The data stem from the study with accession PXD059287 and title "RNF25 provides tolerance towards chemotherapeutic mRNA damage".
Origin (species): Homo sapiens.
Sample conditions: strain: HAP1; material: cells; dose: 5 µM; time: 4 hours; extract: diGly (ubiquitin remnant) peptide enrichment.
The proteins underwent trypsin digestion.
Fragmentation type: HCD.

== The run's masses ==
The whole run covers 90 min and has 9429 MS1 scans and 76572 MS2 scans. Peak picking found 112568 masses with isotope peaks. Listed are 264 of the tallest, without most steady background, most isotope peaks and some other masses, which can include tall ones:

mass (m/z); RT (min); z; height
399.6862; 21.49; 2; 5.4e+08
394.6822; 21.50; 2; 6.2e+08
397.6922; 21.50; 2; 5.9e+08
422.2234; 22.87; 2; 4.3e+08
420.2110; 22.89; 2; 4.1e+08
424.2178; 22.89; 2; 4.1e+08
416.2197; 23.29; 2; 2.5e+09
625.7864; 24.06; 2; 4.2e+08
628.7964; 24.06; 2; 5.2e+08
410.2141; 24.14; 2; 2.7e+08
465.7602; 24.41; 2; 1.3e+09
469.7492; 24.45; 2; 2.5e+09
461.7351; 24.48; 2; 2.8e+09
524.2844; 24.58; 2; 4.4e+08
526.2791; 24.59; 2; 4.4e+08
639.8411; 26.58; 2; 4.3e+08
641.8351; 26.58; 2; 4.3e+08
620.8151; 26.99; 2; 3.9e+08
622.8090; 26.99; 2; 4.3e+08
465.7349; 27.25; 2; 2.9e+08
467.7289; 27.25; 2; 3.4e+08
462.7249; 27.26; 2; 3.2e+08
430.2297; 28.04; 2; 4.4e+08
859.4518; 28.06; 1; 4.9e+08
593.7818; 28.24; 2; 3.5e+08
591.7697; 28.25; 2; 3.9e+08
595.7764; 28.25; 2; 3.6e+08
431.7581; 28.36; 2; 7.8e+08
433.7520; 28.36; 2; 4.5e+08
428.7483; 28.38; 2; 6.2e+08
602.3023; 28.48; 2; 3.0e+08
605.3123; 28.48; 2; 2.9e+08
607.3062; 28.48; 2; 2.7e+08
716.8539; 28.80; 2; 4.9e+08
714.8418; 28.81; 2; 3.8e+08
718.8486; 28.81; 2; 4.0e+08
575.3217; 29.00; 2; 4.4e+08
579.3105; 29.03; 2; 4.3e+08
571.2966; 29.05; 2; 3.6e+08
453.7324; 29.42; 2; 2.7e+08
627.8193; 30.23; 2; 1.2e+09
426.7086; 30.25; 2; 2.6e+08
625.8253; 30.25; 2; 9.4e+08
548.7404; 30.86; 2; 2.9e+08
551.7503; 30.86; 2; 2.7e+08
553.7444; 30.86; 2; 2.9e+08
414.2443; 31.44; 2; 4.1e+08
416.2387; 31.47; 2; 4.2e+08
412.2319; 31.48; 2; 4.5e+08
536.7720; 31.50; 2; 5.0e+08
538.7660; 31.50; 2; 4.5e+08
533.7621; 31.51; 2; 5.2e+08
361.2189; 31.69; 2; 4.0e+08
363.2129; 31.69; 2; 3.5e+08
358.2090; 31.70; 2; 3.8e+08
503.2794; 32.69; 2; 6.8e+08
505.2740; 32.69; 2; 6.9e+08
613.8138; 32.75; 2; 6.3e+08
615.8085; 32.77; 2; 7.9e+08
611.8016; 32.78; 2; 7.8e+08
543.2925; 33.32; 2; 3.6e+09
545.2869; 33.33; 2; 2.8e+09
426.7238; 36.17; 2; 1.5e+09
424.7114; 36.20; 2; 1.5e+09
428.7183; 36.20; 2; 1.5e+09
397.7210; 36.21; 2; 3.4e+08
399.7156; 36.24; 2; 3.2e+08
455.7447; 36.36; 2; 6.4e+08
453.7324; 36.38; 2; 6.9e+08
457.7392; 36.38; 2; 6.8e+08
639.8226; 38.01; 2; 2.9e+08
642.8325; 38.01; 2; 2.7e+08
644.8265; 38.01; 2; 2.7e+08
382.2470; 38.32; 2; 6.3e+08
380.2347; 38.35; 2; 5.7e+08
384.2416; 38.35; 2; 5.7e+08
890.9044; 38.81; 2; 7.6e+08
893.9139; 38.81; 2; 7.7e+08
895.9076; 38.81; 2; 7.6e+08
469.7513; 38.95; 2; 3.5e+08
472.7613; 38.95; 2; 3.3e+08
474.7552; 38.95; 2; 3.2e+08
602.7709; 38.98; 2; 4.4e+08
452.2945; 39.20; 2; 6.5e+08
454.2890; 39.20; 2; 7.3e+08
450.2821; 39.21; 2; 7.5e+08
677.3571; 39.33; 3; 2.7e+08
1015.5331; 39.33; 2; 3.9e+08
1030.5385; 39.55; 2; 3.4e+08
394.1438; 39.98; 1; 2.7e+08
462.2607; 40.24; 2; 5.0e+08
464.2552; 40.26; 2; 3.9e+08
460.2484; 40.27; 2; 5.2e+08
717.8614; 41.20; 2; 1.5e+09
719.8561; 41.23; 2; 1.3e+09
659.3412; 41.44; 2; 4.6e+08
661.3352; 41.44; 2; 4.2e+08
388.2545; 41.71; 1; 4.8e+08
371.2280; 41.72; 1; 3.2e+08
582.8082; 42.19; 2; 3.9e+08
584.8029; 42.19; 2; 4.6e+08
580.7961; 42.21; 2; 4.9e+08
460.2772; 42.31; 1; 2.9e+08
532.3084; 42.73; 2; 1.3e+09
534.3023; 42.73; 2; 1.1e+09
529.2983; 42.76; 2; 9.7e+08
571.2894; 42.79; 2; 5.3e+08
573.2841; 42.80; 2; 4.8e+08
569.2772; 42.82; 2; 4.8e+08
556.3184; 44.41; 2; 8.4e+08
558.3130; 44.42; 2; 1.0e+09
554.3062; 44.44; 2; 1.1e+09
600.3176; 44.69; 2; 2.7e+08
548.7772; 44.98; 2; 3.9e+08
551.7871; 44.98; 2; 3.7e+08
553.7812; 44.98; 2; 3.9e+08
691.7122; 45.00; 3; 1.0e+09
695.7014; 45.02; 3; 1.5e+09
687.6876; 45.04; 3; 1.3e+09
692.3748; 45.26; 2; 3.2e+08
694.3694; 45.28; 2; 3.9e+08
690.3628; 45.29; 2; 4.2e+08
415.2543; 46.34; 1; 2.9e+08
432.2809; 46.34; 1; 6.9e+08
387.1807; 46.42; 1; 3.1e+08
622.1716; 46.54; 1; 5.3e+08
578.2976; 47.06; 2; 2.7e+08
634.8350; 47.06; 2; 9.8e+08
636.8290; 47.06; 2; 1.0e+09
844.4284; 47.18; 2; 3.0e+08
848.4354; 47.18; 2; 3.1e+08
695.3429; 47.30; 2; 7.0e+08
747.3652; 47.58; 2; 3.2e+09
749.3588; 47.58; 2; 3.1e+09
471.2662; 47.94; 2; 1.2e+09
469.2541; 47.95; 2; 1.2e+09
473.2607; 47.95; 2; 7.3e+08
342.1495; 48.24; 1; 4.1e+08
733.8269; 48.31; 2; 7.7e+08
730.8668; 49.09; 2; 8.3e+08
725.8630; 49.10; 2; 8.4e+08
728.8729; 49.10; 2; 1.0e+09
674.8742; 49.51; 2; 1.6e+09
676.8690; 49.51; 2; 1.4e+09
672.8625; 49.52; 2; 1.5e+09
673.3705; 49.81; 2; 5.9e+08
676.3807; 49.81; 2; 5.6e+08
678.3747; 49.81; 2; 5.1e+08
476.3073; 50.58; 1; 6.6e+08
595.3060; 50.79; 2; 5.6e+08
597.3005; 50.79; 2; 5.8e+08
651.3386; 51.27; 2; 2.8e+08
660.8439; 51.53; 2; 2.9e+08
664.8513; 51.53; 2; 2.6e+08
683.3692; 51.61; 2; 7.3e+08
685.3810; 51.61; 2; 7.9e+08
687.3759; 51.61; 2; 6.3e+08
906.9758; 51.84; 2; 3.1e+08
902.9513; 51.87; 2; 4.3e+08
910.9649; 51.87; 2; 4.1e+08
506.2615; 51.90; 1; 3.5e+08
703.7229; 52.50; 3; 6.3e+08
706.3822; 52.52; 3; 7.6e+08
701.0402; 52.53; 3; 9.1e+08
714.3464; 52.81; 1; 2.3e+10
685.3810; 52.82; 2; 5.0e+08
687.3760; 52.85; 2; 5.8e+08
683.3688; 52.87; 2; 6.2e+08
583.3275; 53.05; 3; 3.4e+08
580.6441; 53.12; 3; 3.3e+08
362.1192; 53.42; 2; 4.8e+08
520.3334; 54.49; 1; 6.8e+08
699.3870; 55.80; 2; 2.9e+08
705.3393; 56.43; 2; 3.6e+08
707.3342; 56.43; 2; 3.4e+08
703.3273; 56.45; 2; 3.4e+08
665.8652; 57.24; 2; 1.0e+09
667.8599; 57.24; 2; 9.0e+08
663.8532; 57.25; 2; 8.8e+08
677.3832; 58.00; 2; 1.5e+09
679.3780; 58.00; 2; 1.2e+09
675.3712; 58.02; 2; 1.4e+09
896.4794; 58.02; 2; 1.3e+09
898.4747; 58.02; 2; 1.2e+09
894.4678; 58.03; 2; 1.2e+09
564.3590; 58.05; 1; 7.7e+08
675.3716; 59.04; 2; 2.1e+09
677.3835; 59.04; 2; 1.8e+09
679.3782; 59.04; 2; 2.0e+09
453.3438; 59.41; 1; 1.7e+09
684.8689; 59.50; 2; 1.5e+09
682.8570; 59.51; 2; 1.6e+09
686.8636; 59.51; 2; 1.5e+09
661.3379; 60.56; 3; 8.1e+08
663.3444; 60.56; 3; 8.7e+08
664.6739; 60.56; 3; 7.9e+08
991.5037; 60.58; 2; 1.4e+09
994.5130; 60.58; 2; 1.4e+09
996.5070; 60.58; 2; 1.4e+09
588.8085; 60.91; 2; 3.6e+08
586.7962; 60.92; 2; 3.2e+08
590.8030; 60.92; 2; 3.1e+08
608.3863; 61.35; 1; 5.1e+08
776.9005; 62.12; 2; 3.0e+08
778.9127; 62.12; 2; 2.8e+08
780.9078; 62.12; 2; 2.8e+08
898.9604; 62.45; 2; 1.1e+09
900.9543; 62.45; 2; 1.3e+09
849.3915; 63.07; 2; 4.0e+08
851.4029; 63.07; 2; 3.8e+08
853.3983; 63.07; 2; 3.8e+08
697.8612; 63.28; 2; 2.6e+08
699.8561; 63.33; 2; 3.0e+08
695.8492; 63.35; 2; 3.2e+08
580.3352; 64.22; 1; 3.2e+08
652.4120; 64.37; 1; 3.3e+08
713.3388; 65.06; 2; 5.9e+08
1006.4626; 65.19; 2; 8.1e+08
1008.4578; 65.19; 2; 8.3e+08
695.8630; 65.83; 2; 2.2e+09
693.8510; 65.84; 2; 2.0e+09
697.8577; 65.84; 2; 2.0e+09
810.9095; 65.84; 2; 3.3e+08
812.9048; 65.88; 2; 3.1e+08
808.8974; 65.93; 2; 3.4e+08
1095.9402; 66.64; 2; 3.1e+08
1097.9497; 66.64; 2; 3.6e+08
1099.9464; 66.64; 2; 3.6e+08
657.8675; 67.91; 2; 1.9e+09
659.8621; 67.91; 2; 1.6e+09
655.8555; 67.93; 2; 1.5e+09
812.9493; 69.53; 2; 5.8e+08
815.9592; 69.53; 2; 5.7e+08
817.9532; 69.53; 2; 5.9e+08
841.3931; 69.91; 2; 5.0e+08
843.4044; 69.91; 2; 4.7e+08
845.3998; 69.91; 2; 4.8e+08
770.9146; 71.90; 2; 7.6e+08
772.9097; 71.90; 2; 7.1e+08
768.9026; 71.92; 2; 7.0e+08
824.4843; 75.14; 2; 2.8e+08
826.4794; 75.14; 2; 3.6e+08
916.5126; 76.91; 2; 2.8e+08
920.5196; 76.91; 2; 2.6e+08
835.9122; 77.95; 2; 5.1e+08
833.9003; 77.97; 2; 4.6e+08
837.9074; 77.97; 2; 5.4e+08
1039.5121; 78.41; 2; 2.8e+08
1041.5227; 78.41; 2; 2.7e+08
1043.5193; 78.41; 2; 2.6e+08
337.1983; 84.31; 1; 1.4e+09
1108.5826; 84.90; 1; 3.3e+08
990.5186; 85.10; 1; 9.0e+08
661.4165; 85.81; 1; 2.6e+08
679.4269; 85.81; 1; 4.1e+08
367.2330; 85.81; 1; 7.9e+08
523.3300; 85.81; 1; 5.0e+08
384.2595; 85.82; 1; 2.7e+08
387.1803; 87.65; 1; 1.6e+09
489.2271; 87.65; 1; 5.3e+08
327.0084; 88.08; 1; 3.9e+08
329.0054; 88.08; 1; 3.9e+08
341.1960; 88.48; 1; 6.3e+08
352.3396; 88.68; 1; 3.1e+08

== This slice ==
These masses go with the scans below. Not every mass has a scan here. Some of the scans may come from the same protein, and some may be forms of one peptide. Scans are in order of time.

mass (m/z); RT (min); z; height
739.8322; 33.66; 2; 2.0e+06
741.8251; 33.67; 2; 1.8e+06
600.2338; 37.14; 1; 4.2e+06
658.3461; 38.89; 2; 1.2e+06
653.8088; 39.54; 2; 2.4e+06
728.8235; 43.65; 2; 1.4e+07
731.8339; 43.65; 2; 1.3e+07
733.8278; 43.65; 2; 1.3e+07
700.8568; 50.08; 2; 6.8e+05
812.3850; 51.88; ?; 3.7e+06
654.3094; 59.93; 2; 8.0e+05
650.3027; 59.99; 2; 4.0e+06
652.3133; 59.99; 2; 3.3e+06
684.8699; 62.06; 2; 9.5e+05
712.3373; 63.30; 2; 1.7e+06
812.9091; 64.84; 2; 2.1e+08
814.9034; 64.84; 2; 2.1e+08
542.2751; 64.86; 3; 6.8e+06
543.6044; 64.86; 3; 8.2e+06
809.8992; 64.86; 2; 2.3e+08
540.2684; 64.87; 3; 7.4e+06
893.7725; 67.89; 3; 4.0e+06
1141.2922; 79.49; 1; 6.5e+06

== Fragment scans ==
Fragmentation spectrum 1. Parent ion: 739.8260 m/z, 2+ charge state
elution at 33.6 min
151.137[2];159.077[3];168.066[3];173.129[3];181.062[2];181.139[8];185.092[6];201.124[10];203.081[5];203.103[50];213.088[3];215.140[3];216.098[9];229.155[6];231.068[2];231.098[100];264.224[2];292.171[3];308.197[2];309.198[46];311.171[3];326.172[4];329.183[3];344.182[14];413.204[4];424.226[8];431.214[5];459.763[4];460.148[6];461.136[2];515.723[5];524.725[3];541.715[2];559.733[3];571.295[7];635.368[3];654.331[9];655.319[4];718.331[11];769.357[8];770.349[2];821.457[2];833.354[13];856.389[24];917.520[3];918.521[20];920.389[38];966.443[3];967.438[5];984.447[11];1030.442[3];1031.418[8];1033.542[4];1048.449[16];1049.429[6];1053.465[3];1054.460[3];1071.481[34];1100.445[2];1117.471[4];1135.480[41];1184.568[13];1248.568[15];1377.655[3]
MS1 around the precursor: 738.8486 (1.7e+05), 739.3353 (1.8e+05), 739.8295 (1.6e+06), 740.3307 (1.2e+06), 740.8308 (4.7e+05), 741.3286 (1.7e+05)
Annotation: {"181.139": "y1 +R[Label:13C(6)]", "309.198": "y2 +Q", "424.226": "y3 +D", "571.295": "y4 +F", "718.331": "y5 +M[Oxidation]", "833.354": "y6 +D", "920.389": "y7 +S", "1048.449": "y8 +Q", "524.725": "y8^2", "1135.480": "y9 +S", "1248.568": "y10 +L", "231.098": "b2 +TE", "344.182": "b3 +L", "431.214": "b4 +S", "292.171": "y2-NH3", "654.331": "y5-CH4SO", "769.357": "y6-CH4SO", "856.389": "y7-CH4SO", "984.447": "y8-CH4SO", "1030.442": "y8-H2O", "1031.418": "y8-NH3", "515.723": "y8-H2O^2", "1071.481": "y9-CH4SO", "1117.471": "y9-H2O", "559.733": "y9-NH3^2", "1184.568": "y10-CH4SO", "213.088": "b2-H2O", "326.172": "b3-H2O", "413.204": "b4-H2O", "203.103": "a2", "173.129": "internal LS-CO", "201.124": "internal LS", "216.098": "internal SQ", "311.171": "internal LSQ-H2O", "329.183": "internal LSQ"}
Best match: TELSQSDM[Oxidation]FDQR[Label:13C(6)]
Est. probability: 0.90

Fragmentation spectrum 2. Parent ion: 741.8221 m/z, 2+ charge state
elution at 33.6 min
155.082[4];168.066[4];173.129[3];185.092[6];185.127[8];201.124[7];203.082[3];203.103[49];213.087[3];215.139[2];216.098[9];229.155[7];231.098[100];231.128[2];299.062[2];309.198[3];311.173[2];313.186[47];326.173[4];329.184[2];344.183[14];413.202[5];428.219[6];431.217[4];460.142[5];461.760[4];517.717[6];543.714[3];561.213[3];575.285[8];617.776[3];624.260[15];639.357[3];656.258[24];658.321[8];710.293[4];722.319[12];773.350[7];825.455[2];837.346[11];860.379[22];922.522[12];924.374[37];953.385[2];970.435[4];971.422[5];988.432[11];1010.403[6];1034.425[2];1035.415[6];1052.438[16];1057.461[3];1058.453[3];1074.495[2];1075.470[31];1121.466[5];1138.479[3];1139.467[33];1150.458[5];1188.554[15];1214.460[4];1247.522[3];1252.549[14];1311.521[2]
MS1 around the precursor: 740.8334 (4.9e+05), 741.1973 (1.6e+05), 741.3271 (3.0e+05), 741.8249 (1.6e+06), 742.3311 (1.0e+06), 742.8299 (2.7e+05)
Against scan 1, the neutral mass is about 3.99 Da heavier. The peaks in common include that scan's b2, b3 and b4. Shifted by that mass: that scan's y1 to 185.127, y2 to 313.186, y3 to 428.219, y4 to 575.285, y5 to 722.319.
Annotation: {"185.127": "y1 +R[Label:13C(6)15N(4)]", "313.186": "y2 +Q", "428.219": "y3 +D", "575.285": "y4 +F", "722.319": "y5 +M[Oxidation]", "837.346": "y6 +D", "924.374": "y7 +S", "1052.438": "y8 +Q", "1139.467": "y9 +S", "1252.549": "y10 +L", "231.098": "b2 +TE", "344.183": "b3 +L", "431.217": "b4 +S", "658.321": "y5-CH4SO", "773.350": "y6-CH4SO", "860.379": "y7-CH4SO", "988.432": "y8-CH4SO", "1034.425": "y8-H2O", "1035.415": "y8-NH3", "517.717": "y8-H2O^2", "1075.470": "y9-CH4SO", "1121.466": "y9-H2O", "1188.554": "y10-CH4SO", "617.776": "y10-H2O^2", "213.087": "b2-H2O", "326.173": "b3-H2O", "413.202": "b4-H2O", "203.103": "a2", "173.129": "internal LS-CO", "201.124": "internal LS", "216.098": "internal SQ", "311.173": "internal LSQ-H2O", "329.184": "internal LSQ"}
Best match: TELSQSDM[Oxidation]FDQR[Label:13C(6)15N(4)]
Est. probability: 0.99

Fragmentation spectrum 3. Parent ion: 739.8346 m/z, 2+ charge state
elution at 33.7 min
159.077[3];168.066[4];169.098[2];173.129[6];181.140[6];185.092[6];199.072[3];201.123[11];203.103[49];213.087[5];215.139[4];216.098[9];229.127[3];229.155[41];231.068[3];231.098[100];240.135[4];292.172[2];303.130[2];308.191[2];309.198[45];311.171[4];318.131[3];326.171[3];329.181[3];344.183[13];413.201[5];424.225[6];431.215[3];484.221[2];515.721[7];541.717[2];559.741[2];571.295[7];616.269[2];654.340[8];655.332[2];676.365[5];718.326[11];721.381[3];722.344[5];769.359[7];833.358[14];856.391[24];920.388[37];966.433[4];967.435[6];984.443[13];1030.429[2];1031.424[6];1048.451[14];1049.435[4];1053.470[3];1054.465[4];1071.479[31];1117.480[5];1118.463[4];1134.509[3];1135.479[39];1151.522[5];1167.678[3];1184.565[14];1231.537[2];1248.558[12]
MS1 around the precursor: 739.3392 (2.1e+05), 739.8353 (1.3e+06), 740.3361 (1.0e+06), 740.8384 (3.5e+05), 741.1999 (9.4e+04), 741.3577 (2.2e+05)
The same precursor as scan 1 and at about the same time. Recurring here: scan 1's y3, y4, y5, y6, y7, y8, y9 and y10.
Annotation: {"181.140": "y1 +R[Label:13C(6)]", "309.198": "y2 +Q", "424.225": "y3 +D", "571.295": "y4 +F", "718.326": "y5 +M[Oxidation]", "833.358": "y6 +D", "920.388": "y7 +S", "1048.451": "y8 +Q", "1135.479": "y9 +S", "1248.558": "y10 +L", "231.098": "b2 +TE", "344.183": "b3 +L", "431.215": "b4 +S", "292.172": "y2-NH3", "769.359": "y6-CH4SO", "856.391": "y7-CH4SO", "984.443": "y8-CH4SO", "1030.429": "y8-H2O", "1031.424": "y8-NH3", "515.721": "y8-H2O^2", "1071.479": "y9-CH4SO", "1117.480": "y9-H2O", "1118.463": "y9-NH3", "1184.565": "y10-CH4SO", "1231.537": "y10-NH3", "616.269": "y10-NH3^2", "213.087": "b2-H2O", "326.171": "b3-H2O", "413.201": "b4-H2O", "203.103": "a2", "173.129": "internal LS-CO", "201.123": "internal LS", "216.098": "internal SQ", "303.130": "internal SQS", "311.171": "internal LSQ-H2O", "329.181": "internal LSQ"}
Best match: TELSQSDM[Oxidation]FDQR[Label:13C(6)]
Est. probability: 0.99

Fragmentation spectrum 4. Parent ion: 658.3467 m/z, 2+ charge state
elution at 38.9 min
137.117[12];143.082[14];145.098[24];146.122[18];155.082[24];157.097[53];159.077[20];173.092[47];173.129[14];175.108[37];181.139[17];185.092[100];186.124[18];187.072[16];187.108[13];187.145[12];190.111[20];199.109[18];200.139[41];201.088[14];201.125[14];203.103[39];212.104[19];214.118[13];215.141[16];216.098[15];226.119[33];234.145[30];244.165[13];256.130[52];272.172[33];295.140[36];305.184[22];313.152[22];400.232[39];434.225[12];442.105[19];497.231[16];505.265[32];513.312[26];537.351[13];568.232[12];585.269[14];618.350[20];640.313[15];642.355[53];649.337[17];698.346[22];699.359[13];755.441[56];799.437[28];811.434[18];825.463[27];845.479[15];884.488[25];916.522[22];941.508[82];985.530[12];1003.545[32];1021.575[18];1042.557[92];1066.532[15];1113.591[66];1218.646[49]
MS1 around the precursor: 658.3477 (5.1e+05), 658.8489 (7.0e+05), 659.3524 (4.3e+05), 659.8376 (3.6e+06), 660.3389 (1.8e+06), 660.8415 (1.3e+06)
Annotation: {"272.172": "y2 +PR", "400.232": "y3 +Q", "513.312": "y4 +I", "642.355": "y5 +E", "755.441": "y6 +I", "884.488": "y7 +E", "941.508": "y8 +G", "1042.557": "y9 +T", "1113.591": "y10 +A", "203.103": "b2 +TT", "185.092": "b2-H2O", "256.130": "b3-H2O", "175.108": "a2", "649.337": "prec-H2O^2", "145.098": "internal TA-CO", "155.082": "internal TA-H2O", "159.077": "internal TG", "173.092": "internal TA", "187.072": "internal GE", "226.119": "internal QP"}
Best match: TTATGEIEIQPR
Est. probability: 0.99

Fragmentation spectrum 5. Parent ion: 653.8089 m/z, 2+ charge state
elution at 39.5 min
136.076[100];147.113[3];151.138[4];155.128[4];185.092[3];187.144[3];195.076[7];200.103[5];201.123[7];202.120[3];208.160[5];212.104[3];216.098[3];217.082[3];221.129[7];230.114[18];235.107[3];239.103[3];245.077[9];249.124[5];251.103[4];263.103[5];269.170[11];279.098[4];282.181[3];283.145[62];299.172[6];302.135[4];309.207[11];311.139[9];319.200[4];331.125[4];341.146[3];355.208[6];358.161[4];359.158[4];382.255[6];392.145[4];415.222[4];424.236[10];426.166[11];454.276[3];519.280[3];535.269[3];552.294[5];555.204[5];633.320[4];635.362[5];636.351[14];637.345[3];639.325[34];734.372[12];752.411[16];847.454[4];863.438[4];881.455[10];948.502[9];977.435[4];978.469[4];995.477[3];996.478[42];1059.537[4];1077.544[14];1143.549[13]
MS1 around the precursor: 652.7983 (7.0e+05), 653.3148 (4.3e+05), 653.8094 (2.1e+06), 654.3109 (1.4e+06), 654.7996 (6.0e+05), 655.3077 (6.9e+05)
Annotation: {"151.138": "y1 +K[Label:2H(4)]", "208.160": "y2 +G", "309.207": "y3 +T", "424.236": "y4 +D", "552.294": "y5 +Q", "639.325": "y6 +S", "752.411": "y7 +I", "881.455": "y8 +E", "996.478": "y9 +D", "1143.549": "y10 +F", "311.139": "b2 +YF", "426.166": "b3 +D", "555.204": "b4 +E", "535.269": "y5-NH3", "863.438": "y8-H2O", "978.469": "y9-H2O", "283.145": "a2", "201.123": "internal IS", "216.098": "internal SQ", "217.082": "internal DT", "235.107": "internal FD-CO", "245.077": "internal DE", "263.103": "internal FD", "331.125": "internal SQD", "358.161": "internal DEI", "392.145": "internal FDE", "136.076": "imm(Y)"}
Best match: YFDEISQDTGK[Label:2H(4)]
Est. probability: 0.99

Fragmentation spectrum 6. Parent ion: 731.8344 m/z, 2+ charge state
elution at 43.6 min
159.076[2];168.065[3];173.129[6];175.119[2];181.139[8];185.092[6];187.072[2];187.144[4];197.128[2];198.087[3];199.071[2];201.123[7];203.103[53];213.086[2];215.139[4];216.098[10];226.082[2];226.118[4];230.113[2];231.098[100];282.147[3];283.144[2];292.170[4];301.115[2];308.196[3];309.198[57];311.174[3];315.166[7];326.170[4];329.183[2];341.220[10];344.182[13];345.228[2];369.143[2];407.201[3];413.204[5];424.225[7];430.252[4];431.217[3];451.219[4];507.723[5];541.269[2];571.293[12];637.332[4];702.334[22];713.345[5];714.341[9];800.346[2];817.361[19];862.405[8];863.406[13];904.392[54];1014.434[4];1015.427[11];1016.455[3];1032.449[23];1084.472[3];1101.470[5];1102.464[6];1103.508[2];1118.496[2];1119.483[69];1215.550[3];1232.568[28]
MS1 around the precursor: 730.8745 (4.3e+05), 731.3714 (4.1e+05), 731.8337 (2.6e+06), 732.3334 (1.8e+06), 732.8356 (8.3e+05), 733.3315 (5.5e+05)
Compared with scan 1, this peptide measures about 15.98 Da lighter. Recurring here: scan 1's b2, b3, b4, y1, y2, y3 and y4. Moved by the same mass: scan 1's y5 to 702.334, y6 to 817.361, y7 to 904.392, y8 to 1032.449, y9 to 1119.483.
Annotation: {"181.139": "y1 +R[Label:13C(6)]", "309.198": "y2 +Q", "424.225": "y3 +D", "571.293": "y4 +F", "702.334": "y5 +M", "817.361": "y6 +D", "904.392": "y7 +S", "1032.449": "y8 +Q", "1119.483": "y9 +S", "1232.568": "y10 +L", "231.098": "b2 +TE", "344.182": "b3 +L", "431.217": "b4 +S", "292.170": "y2-NH3", "407.201": "y3-NH3", "1014.434": "y8-H2O", "1015.427": "y8-NH3", "507.723": "y8-H2O^2", "1101.470": "y9-H2O", "1102.464": "y9-NH3", "1215.550": "y10-NH3", "213.086": "b2-H2O", "326.170": "b3-H2O", "413.204": "b4-H2O", "203.103": "a2", "173.129": "internal LS-CO", "198.087": "internal SQ-H2O", "201.123": "internal LS", "216.098": "internal SQ", "311.174": "internal LSQ-H2O", "329.183": "internal LSQ"}
Best match: TELSQSDMFDQR[Label:13C(6)]
Est. probability: 0.99

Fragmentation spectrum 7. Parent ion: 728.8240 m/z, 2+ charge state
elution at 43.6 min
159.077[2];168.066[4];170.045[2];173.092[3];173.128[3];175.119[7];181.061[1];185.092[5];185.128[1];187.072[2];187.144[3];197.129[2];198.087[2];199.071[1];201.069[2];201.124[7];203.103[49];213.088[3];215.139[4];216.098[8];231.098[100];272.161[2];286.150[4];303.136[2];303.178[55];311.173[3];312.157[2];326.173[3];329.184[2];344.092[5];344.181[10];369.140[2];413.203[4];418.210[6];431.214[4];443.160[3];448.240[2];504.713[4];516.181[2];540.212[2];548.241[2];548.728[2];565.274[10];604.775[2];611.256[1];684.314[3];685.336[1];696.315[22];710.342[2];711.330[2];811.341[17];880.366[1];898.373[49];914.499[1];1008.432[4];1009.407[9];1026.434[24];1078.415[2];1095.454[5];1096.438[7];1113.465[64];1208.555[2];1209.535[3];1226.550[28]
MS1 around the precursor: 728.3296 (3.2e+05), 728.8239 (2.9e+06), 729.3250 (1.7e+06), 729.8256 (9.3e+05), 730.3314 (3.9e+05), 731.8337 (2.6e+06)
Compared with scan 6, this peptide measures about 6.02 Da lighter. The peaks in common include that scan's b2, b3 and b4. Moved by the same mass: that scan's y1 to 175.119, y2 to 303.178, y3 to 418.210, y4 to 565.274, y5 to 696.315.
Annotation: {"175.119": "y1 +R", "303.178": "y2 +Q", "418.210": "y3 +D", "565.274": "y4 +F", "696.315": "y5 +M", "811.341": "y6 +D", "898.373": "y7 +S", "1026.434": "y8 +Q", "1113.465": "y9 +S", "1226.550": "y10 +L", "231.098": "b2 +TE", "344.181": "b3 +L", "431.214": "b4 +S", "286.150": "y2-NH3", "548.241": "y4-NH3", "880.366": "y7-H2O", "1009.407": "y8-NH3", "504.713": "y8-H2O^2", "1095.454": "y9-H2O", "1096.438": "y9-NH3", "548.728": "y9-NH3^2", "604.775": "y10-H2O^2", "213.088": "b2-H2O", "326.173": "b3-H2O", "413.203": "b4-H2O", "203.103": "a2", "173.128": "internal LS-CO", "198.087": "internal SQ-H2O", "201.124": "internal LS", "216.098": "internal SQ", "311.173": "internal LSQ-H2O", "329.184": "internal LSQ"}
Best match: TELSQSDMFDQR
Est. probability: 0.99

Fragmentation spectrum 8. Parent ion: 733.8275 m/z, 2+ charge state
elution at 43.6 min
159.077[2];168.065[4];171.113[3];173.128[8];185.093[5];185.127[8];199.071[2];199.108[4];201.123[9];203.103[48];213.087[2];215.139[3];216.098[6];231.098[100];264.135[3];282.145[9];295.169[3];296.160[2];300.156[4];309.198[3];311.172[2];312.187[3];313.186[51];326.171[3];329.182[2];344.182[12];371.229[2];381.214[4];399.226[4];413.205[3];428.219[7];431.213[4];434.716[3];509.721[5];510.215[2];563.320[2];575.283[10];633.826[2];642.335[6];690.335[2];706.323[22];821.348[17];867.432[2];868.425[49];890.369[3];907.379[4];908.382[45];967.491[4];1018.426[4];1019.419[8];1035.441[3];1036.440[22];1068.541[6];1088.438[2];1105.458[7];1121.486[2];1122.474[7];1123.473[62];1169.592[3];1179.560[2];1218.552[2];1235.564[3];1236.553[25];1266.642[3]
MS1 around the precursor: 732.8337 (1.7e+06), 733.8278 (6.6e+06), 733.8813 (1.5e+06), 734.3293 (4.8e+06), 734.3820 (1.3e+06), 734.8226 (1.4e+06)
Compared with scan 7, the neutral mass is about 10.01 Da heavier. Recurring here: scan 7's b2, b3 and b4. Shifted by that mass: that scan's y1 to 185.127, y2 to 313.186, y4 to 575.283, y5 to 706.323, y6 to 821.348.
Annotation: {"185.127": "y1 +R[Label:13C(6)15N(4)]", "313.186": "y2 +Q", "575.283": "y4 +FD", "706.323": "y5 +M", "821.348": "y6 +D", "908.382": "y7 +S", "1036.440": "y8 +Q", "1123.473": "y9 +S", "1236.553": "y10 +L", "231.098": "b2 +TE", "344.182": "b3 +L", "431.213": "b4 +S", "296.160": "y2-NH3", "890.369": "y7-H2O", "1018.426": "y8-H2O", "1019.419": "y8-NH3", "509.721": "y8-H2O^2", "510.215": "y8-NH3^2", "1105.458": "y9-H2O", "1218.552": "y10-H2O", "213.087": "b2-H2O", "326.171": "b3-H2O", "413.205": "b4-H2O", "203.103": "a2", "173.128": "internal LS-CO", "201.123": "internal LS", "216.098": "internal SQ", "311.172": "internal LSQ-H2O", "329.182": "internal LSQ"}
Best match: TELSQSDMFDQR[Label:13C(6)15N(4)]
Est. probability: 0.99

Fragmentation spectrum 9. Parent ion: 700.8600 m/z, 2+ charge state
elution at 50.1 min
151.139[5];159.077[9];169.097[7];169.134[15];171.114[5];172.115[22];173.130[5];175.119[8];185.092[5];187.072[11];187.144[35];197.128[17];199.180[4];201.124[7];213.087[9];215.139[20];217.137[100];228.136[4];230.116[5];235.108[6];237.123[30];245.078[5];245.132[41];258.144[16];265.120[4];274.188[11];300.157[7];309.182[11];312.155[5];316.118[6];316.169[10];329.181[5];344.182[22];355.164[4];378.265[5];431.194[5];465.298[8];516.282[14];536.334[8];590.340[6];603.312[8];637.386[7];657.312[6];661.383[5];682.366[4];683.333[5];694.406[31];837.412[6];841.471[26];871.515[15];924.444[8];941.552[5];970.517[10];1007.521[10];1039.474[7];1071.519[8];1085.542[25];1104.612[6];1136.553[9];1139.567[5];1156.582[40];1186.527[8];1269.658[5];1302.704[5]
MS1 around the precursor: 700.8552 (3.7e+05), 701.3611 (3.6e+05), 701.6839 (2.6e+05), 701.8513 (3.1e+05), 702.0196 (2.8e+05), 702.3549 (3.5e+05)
Annotation: {"151.139": "y1 +K[Label:2H(4)]", "378.265": "y3 +NI", "465.298": "y4 +S", "536.334": "y5 +A", "637.386": "y6 +T", "694.406": "y7 +G", "841.471": "y8 +F", "970.517": "y9 +E", "1085.542": "y10 +D", "1156.582": "y11 +A", "1269.658": "y12 +L", "245.132": "b2 +ML", "316.169": "b3 +A", "431.194": "b4 +D", "217.137": "a2", "159.077": "internal GT", "187.072": "internal AD", "228.136": "internal NI", "230.116": "internal GTA", "245.078": "internal DE", "300.157": "internal LAD"}
Best match: MLADEFGTASNIK[Label:2H(4)]
Est. probability: 0.99

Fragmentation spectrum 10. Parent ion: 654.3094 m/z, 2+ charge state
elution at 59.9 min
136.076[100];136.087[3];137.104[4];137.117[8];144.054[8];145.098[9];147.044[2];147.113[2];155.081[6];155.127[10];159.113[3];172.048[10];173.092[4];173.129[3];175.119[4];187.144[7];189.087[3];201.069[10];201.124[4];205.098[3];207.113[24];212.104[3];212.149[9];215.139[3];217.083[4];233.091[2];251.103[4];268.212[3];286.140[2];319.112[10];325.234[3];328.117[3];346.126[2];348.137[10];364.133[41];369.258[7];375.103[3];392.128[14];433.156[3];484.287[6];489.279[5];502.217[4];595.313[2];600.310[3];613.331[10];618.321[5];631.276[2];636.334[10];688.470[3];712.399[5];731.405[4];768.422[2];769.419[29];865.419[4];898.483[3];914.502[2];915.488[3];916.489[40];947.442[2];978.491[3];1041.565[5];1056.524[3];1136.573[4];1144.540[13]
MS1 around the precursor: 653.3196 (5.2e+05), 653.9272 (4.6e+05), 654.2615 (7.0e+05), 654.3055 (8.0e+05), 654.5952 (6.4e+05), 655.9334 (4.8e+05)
Annotation: {"155.127": "y1 +K[+8.0142]", "268.212": "y2 +L", "369.258": "y3 +T", "484.287": "y4 +D", "613.331": "y5 +E", "712.399": "y6 +V", "769.419": "y7 +G", "916.489": "y8 +F", "1144.540": "y9 +C[+125.0477]", "392.128": "b2 +YC[+125.0477]", "137.117": "y1-H2O", "898.483": "y8-H2O", "364.133": "a2", "187.144": "internal TL-CO", "189.087": "internal DT-CO", "205.098": "internal FG", "215.139": "internal TL", "217.083": "internal DT", "286.140": "internal GVE", "328.117": "internal EDT-H2O", "346.126": "internal EDT", "433.156": "internal C[+125.0477]FG", "136.076": "imm(Y)"}
Best match: YC[+125.0477]FGVEDTLK[+8.0142]
Est. probability: 0.90

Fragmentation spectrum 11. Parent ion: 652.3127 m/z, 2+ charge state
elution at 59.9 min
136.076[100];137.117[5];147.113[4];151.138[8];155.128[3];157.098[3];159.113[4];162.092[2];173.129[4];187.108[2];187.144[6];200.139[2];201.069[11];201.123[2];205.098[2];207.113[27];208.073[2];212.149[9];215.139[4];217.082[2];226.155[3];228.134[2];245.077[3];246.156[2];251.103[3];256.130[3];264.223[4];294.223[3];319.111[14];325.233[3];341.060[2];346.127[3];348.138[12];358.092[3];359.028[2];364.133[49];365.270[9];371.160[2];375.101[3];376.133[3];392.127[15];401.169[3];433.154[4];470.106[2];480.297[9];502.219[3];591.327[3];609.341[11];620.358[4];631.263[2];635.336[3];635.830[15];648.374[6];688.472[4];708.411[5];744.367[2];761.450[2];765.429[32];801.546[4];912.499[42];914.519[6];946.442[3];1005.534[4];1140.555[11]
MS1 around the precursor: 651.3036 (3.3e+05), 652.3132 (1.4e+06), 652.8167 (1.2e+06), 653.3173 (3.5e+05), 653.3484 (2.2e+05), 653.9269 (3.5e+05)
Relative to scan 10, the neutral mass is about 3.99 Da lighter. Recurring here: that scan's b2. Shifted by that mass: that scan's y1 to 151.138, y2 to 264.223, y3 to 365.270, y4 to 480.297, y5 to 609.341.
Annotation: {"151.138": "y1 +K[+4.0251]", "264.223": "y2 +L", "365.270": "y3 +T", "480.297": "y4 +D", "609.341": "y5 +E", "708.411": "y6 +V", "765.429": "y7 +G", "912.499": "y8 +F", "1140.555": "y9 +C[+125.0477]", "392.127": "b2 +YC[+125.0477]", "591.327": "y5-H2O", "364.133": "a2", "157.098": "internal GV", "187.144": "internal TL-CO", "205.098": "internal FG", "215.139": "internal TL", "217.082": "internal DT", "245.077": "internal ED", "346.127": "internal EDT", "348.138": "internal C[+125.0477]F-CO", "376.133": "internal C[+125.0477]F", "401.169": "internal GVED", "433.154": "internal C[+125.0477]FG", "136.076": "imm(Y)"}
Best match: YC[+125.0477]FGVEDTLK[+4.0251]
Est. probability: 0.90

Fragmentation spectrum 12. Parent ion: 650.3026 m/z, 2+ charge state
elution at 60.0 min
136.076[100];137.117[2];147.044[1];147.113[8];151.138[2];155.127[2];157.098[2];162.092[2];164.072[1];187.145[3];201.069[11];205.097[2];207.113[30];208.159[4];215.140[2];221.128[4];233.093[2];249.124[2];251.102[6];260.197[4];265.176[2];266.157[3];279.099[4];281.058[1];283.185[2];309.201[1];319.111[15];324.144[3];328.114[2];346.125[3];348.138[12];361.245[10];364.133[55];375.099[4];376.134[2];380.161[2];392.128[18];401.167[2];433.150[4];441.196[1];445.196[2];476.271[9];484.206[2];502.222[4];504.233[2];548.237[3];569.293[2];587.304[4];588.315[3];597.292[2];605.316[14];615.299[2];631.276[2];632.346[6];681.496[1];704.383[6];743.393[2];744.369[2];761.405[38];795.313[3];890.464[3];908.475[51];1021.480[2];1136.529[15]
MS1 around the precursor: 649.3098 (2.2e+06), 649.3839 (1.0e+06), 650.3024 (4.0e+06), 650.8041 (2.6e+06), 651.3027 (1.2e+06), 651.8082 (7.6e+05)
Against scan 11, the neutral mass is about 4.02 Da lighter. The peaks in common include scan 11's b2. Shifted by that mass: scan 11's y1 to 147.113, y2 to 260.197, y3 to 361.245, y4 to 476.271, y5 to 605.316.
Annotation: {"147.113": "y1 +K", "260.197": "y2 +L", "361.245": "y3 +T", "476.271": "y4 +D", "605.316": "y5 +E", "704.383": "y6 +V", "761.405": "y7 +G", "908.475": "y8 +F", "1136.529": "y9 +C[+125.0477]", "392.128": "b2 +YC[+125.0477]", "587.304": "y5-H2O", "743.393": "y7-H2O", "890.464": "y8-H2O", "364.133": "a2", "157.098": "internal GV", "187.145": "internal TL-CO", "205.097": "internal FG", "215.140": "internal TL", "328.114": "internal EDT-H2O", "346.125": "internal EDT", "348.138": "internal C[+125.0477]F-CO", "376.134": "internal C[+125.0477]F", "401.167": "internal GVED", "445.196": "internal VEDT", "136.076": "imm(Y)"}
Best match: YC[+125.0477]FGVEDTLK
Est. probability: 0.90

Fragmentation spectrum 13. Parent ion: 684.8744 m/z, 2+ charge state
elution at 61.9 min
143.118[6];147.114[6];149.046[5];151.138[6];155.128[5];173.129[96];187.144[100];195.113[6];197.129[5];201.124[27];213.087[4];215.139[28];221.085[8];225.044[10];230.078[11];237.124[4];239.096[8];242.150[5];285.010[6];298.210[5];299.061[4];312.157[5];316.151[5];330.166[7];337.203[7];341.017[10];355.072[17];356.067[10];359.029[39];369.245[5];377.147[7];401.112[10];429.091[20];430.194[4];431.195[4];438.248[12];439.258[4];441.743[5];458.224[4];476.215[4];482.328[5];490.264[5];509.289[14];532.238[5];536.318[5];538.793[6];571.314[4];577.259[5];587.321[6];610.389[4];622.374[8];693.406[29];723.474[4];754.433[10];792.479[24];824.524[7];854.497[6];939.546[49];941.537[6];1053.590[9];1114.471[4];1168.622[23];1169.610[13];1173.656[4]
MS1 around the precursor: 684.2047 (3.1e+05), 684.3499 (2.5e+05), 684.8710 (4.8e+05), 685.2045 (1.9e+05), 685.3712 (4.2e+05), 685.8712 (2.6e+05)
Annotation: none made
Best match: unknown

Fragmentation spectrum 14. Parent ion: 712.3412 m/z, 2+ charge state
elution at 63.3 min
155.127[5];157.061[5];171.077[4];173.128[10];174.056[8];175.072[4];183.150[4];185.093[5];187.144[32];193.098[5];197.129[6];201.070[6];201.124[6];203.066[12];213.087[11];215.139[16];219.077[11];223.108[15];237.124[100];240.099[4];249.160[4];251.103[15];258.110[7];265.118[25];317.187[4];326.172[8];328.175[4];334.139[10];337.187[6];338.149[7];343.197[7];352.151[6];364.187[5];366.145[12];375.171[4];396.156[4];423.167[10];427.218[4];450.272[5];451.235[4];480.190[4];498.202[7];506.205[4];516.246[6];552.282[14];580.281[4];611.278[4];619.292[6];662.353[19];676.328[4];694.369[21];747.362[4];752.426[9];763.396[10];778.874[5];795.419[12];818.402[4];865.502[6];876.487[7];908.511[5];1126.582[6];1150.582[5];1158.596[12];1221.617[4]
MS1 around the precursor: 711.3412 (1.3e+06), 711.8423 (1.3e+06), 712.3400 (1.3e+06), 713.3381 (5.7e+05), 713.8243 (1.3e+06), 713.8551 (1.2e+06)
Annotation: {"865.502": "y7", "1150.582": "y9 +GC[+125.0477]", "1221.617": "y10 +A", "203.066": "b2 +SD", "175.072": "a2"}
Best match: SDAGC[+125.0477]LYELTVK
Est. probability: 0.90

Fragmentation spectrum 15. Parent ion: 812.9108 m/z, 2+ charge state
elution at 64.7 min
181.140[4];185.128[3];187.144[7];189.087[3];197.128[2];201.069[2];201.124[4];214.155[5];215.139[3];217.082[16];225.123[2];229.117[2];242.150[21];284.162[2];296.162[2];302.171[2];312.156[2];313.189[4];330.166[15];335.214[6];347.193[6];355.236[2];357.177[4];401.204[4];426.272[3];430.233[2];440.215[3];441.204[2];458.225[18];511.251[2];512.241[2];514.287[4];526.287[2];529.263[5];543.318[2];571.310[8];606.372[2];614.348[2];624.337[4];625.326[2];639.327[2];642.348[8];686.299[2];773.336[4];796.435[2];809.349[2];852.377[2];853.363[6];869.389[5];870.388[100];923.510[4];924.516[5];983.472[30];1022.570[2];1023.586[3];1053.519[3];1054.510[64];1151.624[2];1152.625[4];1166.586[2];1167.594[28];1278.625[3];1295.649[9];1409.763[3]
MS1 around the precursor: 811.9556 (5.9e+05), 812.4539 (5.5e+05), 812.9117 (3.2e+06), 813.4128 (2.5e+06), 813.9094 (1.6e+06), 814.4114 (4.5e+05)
Annotation: {"181.140": "y1 +R[+6.0201]", "686.299": "y5", "773.336": "y6 +S", "870.388": "y7 +P", "983.472": "y8 +L", "1054.510": "y9 +A", "1167.594": "y10 +I", "1295.649": "y11 +Q", "217.082": "b2 +TD", "330.166": "b3 +I", "458.225": "b4 +Q", "571.310": "b5 +I", "642.348": "b6 +A", "852.377": "y7-H2O", "853.363": "y7-NH3", "1278.625": "y11-NH3", "639.327": "y11-H2O^2", "312.156": "b3-H2O", "440.215": "b4-H2O", "624.337": "b6-H2O", "625.326": "b6-NH3", "189.087": "a2", "302.171": "a3", "430.233": "a4", "543.318": "a5", "614.348": "a6", "185.128": "internal IA", "201.124": "internal DI-CO", "214.155": "internal IQ-CO", "229.117": "internal DI", "242.150": "internal IQ", "313.189": "internal QIA", "355.236": "internal IQI", "357.177": "internal DIQ", "426.272": "internal IQIA"}
Best match: TDIQIALPSGC[+125.0477]YGR[+6.0201]
Est. probability: 0.90

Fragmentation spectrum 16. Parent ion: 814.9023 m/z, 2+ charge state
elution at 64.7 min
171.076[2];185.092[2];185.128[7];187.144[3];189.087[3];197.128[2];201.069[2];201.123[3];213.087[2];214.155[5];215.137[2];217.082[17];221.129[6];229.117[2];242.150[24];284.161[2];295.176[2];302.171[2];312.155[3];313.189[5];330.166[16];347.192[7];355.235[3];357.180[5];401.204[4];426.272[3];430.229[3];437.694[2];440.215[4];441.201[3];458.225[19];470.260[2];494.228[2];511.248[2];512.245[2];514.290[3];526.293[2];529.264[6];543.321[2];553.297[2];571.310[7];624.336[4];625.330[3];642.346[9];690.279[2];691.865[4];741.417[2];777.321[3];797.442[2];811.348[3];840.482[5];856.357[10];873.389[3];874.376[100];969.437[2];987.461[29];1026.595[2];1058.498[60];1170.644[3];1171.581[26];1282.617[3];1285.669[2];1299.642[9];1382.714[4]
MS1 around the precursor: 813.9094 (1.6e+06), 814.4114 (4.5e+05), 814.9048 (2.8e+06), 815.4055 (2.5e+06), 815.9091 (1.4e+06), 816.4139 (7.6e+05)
Relative to scan 15, the neutral mass is about 3.98 Da heavier. The peaks in common include scan 15's b2, b3, b4, b5 and b6. Shifted by that mass: scan 15's y1 to 185.128, y6 to 777.321, y7 to 874.376, y8 to 987.461, y9 to 1058.498.
Annotation: {"185.128": "y1 +R[+10.0083]", "242.150": "y2 +G", "777.321": "y6", "874.376": "y7 +P", "437.694": "y7^2", "987.461": "y8 +L", "1058.498": "y9 +A", "1171.581": "y10 +I", "1299.642": "y11 +Q", "217.082": "b2 +TD", "330.166": "b3 +I", "458.225": "b4 +Q", "571.310": "b5 +I", "642.346": "b6 +A", "1282.617": "y11-NH3", "312.155": "b3-H2O", "440.215": "b4-H2O", "441.201": "b4-NH3", "553.297": "b5-H2O", "624.336": "b6-H2O", "189.087": "a2", "302.171": "a3", "430.229": "a4", "185.092": "internal PS", "201.123": "internal DI-CO", "229.117": "internal DI", "313.189": "internal QIA", "355.235": "internal IQI", "426.272": "internal IQIA", "470.260": "internal DIQI"}
Best match: TDIQIALPSGC[+125.0477]YGR[+10.0083]
Est. probability: 0.90

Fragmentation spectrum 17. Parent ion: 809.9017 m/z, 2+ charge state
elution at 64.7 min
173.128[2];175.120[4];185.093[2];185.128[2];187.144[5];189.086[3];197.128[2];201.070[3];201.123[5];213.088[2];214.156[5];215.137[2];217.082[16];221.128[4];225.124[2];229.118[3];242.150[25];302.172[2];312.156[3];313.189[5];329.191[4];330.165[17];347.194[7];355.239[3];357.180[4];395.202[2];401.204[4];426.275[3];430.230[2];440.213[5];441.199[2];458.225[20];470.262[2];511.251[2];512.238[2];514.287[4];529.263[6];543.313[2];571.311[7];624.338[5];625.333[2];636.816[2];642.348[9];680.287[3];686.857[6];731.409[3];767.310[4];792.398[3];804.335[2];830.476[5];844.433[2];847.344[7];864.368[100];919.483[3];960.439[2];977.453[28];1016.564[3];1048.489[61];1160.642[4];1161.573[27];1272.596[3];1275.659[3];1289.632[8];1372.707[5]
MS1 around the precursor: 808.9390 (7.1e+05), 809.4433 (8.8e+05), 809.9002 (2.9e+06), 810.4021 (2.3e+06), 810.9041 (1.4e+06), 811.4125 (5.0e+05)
Compared with scan 15, the neutral mass is about 6.02 Da lighter. Shared peaks include that scan's b2, b3, b4, b5 and b6. Moved by the same mass: scan 15's y1 to 175.120, y5 to 680.287, y6 to 767.310, y7 to 864.368, y8 to 977.453.
Annotation: {"175.120": "y1 +R", "395.202": "y3 +YG", "680.287": "y5 +GC[+125.0477]", "767.310": "y6 +S", "864.368": "y7 +P", "977.453": "y8 +L", "1048.489": "y9 +A", "1161.573": "y10 +I", "1289.632": "y11 +Q", "217.082": "b2 +TD", "330.165": "b3 +I", "458.225": "b4 +Q", "571.311": "b5 +I", "642.348": "b6 +A", "847.344": "y7-NH3", "1272.596": "y11-NH3", "312.156": "b3-H2O", "440.213": "b4-H2O", "441.199": "b4-NH3", "624.338": "b6-H2O", "189.086": "a2", "302.172": "a3", "430.230": "a4", "543.313": "a5", "185.093": "internal PS", "185.128": "internal IA", "201.123": "internal DI-CO", "214.156": "internal IQ-CO", "229.118": "internal DI", "242.150": "internal IQ", "313.189": "internal QIA", "357.180": "internal DIQ", "426.275": "internal IQIA", "470.262": "internal DIQI"}
Best match: TDIQIALPSGC[+125.0477]YGR
Est. probability: 0.90

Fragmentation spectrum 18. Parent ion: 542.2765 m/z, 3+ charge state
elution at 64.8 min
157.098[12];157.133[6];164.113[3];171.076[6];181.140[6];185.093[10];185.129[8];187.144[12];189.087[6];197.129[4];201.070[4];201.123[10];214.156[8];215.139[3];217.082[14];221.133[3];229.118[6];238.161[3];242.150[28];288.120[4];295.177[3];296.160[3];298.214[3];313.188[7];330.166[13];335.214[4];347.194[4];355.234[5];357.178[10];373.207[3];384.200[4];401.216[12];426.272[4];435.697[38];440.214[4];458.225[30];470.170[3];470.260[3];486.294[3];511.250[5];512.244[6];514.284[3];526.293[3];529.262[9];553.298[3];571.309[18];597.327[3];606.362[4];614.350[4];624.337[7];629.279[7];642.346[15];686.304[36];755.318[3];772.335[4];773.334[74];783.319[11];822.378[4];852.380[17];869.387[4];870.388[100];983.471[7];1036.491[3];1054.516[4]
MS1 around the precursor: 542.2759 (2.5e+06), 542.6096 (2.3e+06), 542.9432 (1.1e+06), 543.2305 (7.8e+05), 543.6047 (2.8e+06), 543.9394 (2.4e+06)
The same neutral mass as scan 15, in a different charge state and at about the same time. Shared peaks include scan 15's b5, b6, y1, y5, y6, y7, y8 and y9.
Annotation: {"181.140": "y1 +R[+6.0201]", "238.161": "y2 +G", "629.279": "y4 +C[+125.0477]Y", "686.304": "y5 +G", "773.334": "y6 +S", "870.388": "y7 +P", "435.697": "y7^2", "983.471": "y8 +L", "1054.516": "y9 +A", "217.082": "b2 +TD", "330.166": "b3 +I", "458.225": "b4 +Q", "571.309": "b5 +I", "642.346": "b6 +A", "164.113": "y1-NH3", "221.133": "y2-NH3", "384.200": "y3-NH3", "755.318": "y6-H2O", "852.380": "y7-H2O", "1036.491": "y9-H2O", "440.214": "b4-H2O", "553.298": "b5-H2O", "624.337": "b6-H2O", "189.087": "a2", "614.350": "a6", "157.098": "internal PS-CO", "157.133": "internal IA-CO", "185.093": "internal PS", "185.129": "internal IA", "201.123": "internal DI-CO", "214.156": "internal IQ-CO", "229.118": "internal DI", "242.150": "internal IQ", "298.214": "internal IAL", "313.188": "internal QIA", "355.234": "internal IQI", "357.178": "internal DIQ", "426.272": "internal IQIA", "470.170": "internal PSGC[+125.0477]", "470.260": "internal DIQI"}
Best match: TDIQIALPSGC[+125.0477]YGR[+6.0201]
Est. probability: 0.90

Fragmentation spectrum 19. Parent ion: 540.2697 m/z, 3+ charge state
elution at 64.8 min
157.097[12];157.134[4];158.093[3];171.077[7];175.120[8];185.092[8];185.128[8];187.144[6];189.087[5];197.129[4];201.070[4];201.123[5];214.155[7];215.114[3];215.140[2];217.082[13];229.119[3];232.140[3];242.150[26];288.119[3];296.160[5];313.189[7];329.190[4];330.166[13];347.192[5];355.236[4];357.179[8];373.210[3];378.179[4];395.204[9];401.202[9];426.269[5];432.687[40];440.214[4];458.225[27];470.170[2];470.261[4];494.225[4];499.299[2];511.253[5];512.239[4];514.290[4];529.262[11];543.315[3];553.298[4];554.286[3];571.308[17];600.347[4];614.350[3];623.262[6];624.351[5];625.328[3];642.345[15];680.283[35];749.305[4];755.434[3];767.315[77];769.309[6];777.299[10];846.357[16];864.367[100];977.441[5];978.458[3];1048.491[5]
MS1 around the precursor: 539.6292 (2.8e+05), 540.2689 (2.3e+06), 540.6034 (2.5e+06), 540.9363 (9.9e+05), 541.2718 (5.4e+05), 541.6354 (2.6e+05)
The same neutral mass as scan 17, in a different charge state and at about the same time. Shared peaks include that scan's b5, b6, y1, y3, y5, y6, y7 and y9.
Annotation: {"175.120": "y1 +R", "232.140": "y2 +G", "395.204": "y3 +Y", "623.262": "y4 +C[+125.0477]", "680.283": "y5 +G", "767.315": "y6 +S", "864.367": "y7 +P", "432.687": "y7^2", "1048.491": "y9 +AL", "217.082": "b2 +TD", "330.166": "b3 +I", "458.225": "b4 +Q", "571.308": "b5 +I", "642.345": "b6 +A", "755.434": "b7 +L", "158.093": "y1-NH3", "215.114": "y2-NH3", "378.179": "y3-NH3", "749.305": "y6-H2O", "846.357": "y7-H2O", "440.214": "b4-H2O", "553.298": "b5-H2O", "554.286": "b5-NH3", "189.087": "a2", "543.315": "a5", "614.350": "a6", "157.097": "internal PS-CO", "157.134": "internal IA-CO", "185.092": "internal PS", "185.128": "internal IA", "201.123": "internal DI-CO", "214.155": "internal IQ-CO", "229.119": "internal DI", "242.150": "internal IQ", "313.189": "internal QIA", "355.236": "internal IQI", "357.179": "internal DIQ", "426.269": "internal IQIA", "470.170": "internal PSGC[+125.0477]", "470.261": "internal DIQI"}
Best match: TDIQIALPSGC[+125.0477]YGR
Est. probability: 0.90

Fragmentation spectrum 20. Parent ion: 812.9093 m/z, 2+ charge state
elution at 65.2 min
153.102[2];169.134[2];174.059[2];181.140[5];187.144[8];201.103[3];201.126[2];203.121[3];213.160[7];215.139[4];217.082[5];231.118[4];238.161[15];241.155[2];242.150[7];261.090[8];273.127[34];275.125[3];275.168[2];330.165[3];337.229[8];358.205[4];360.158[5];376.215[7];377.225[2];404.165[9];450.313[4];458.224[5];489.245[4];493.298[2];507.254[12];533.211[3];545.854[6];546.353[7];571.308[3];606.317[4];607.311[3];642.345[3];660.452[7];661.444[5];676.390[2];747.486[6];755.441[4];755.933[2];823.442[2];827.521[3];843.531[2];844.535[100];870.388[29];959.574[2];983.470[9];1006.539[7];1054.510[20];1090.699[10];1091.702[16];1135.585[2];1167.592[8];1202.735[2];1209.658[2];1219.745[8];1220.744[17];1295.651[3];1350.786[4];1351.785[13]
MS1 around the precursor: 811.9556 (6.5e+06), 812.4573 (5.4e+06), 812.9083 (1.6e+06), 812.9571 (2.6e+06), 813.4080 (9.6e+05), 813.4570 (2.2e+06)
Same precursor as scan 15 and at about the same time. Recurring here: that scan's b5, b6, y1, y7, y8, y9, y10 and y11.
Annotation: {"181.140": "y1 +R[+6.0201]", "238.161": "y2 +G", "870.388": "y7", "983.470": "y8 +L", "1054.510": "y9 +A", "1167.592": "y10 +I", "1295.651": "y11 +Q", "217.082": "b2 +TD", "330.165": "b3 +I", "458.224": "b4 +Q", "571.308": "b5 +I", "642.345": "b6 +A"}
Best match: TDIQIALPSGC[+125.0477]YGR[+6.0201]
Est. probability: 0.90

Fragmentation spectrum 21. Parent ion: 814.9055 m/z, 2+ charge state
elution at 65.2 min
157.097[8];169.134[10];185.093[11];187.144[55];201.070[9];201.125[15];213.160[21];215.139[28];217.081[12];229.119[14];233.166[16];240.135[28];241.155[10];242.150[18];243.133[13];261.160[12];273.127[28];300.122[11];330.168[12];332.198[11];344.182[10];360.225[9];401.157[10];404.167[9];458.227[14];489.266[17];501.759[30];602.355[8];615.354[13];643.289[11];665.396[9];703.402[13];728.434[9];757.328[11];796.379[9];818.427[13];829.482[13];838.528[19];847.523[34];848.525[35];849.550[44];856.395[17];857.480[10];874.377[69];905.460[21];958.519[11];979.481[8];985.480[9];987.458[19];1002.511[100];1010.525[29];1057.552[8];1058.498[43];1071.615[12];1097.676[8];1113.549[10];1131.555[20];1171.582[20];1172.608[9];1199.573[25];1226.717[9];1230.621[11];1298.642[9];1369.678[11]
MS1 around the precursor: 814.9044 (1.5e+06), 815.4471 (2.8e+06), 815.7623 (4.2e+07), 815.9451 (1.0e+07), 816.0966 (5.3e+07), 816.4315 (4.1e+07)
Same precursor as scan 16 and at about the same time. Recurring here: scan 16's b2, b3, b4, y2, y7, y8, y9 and y10.
Annotation: {"242.150": "y2 +GR[+10.0083]", "874.377": "y7", "987.458": "y8 +L", "1058.498": "y9 +A", "1171.582": "y10 +I", "217.081": "b2 +TD", "330.168": "b3 +I", "458.227": "b4 +Q"}
Best match: TDIQIALPSGC[+125.0477]YGR[+10.0083]
Est. probability: 0.90

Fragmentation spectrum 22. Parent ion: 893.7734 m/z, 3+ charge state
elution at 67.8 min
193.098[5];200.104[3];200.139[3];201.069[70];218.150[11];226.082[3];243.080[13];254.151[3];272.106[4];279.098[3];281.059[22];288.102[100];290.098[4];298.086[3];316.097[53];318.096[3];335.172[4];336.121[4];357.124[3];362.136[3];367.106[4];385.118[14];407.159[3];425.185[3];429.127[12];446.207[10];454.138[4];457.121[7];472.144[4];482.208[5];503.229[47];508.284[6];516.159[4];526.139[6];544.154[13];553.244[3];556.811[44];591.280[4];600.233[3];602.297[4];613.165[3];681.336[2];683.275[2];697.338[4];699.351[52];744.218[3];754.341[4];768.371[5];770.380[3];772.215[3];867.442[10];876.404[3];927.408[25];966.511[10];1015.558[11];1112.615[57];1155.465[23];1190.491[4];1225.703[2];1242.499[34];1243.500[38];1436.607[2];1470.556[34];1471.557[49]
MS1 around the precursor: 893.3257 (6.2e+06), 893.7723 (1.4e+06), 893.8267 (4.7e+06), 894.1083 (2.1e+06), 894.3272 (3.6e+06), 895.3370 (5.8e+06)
Annotation: {"1015.558": "y8", "508.284": "y8^2", "1112.615": "y9 +P", "556.811": "y9^2", "1225.703": "y10 +I", "200.104": "b3 +AAG", "591.280": "b6 +YDL", "754.341": "b7 +Y", "1190.491": "b11", "1436.607": "b13-H2O"}
Best match: AAGYDLYSAYDYTIPPMEKAVVK[GG]
Est. probability: 0.90

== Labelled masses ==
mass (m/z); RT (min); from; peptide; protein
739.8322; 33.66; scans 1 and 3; TELSQSDM[Oxidation]FDQR[Label:13C(6)]; ETF1
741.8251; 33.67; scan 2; TELSQSDM[Oxidation]FDQR[Label:13C(6)15N(4)]; ETF1
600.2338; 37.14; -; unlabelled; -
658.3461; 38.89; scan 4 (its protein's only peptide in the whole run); TTATGEIEIQPR; NAP1L3 (rests on one peptide)
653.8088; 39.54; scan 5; YFDEISQDTGK[Label:2H(4)]; ETF1
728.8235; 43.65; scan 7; TELSQSDMFDQR; ETF1
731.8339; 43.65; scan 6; TELSQSDMFDQR[Label:13C(6)]; ETF1
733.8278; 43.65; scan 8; TELSQSDMFDQR[Label:13C(6)15N(4)]; ETF1
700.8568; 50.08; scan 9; MLADEFGTASNIK[Label:2H(4)]; ETF1
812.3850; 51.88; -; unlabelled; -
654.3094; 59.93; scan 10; YC[+125.0477]FGVEDTLK[+8.0142]; ETF1
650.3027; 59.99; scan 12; YC[+125.0477]FGVEDTLK; ETF1
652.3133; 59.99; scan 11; YC[+125.0477]FGVEDTLK[+4.0251]; ETF1
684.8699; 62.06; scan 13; unlabelled; -
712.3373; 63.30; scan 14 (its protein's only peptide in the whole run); SDAGC[+125.0477]LYELTVK; FBXO2 (rests on one peptide)
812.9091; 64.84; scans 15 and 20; TDIQIALPSGC[+125.0477]YGR[+6.0201]; DUT
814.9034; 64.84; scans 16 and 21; TDIQIALPSGC[+125.0477]YGR[+10.0083]; DUT
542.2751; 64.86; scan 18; TDIQIALPSGC[+125.0477]YGR[+6.0201]; DUT
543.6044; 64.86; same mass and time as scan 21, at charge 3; TDIQIALPSGC[+125.0477]YGR[+10.0083]; DUT
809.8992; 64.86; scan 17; TDIQIALPSGC[+125.0477]YGR; DUT
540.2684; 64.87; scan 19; TDIQIALPSGC[+125.0477]YGR; DUT
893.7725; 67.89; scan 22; AAGYDLYSAYDYTIPPMEKAVVK[GG]; DUT
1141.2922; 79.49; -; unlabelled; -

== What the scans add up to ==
- Scans 1, 2, 3, 5, 6, 7, 8, 9, 10, 11 and 12: 4 peptides of Eukaryotic peptide chain release factor subunit 1 (ETF1, P62495). These scans cover residues 51-63, 234-245 and 290-310 of its 437 residues.
- Scans 15, 16, 17, 18, 19, 20, 21 and 22: 2 peptides of Deoxyuridine 5'-triphosphate nucleotidohydrolase, mitochondrial (DUT, P33316). These scans cover residues 133-169 of its 252 residues.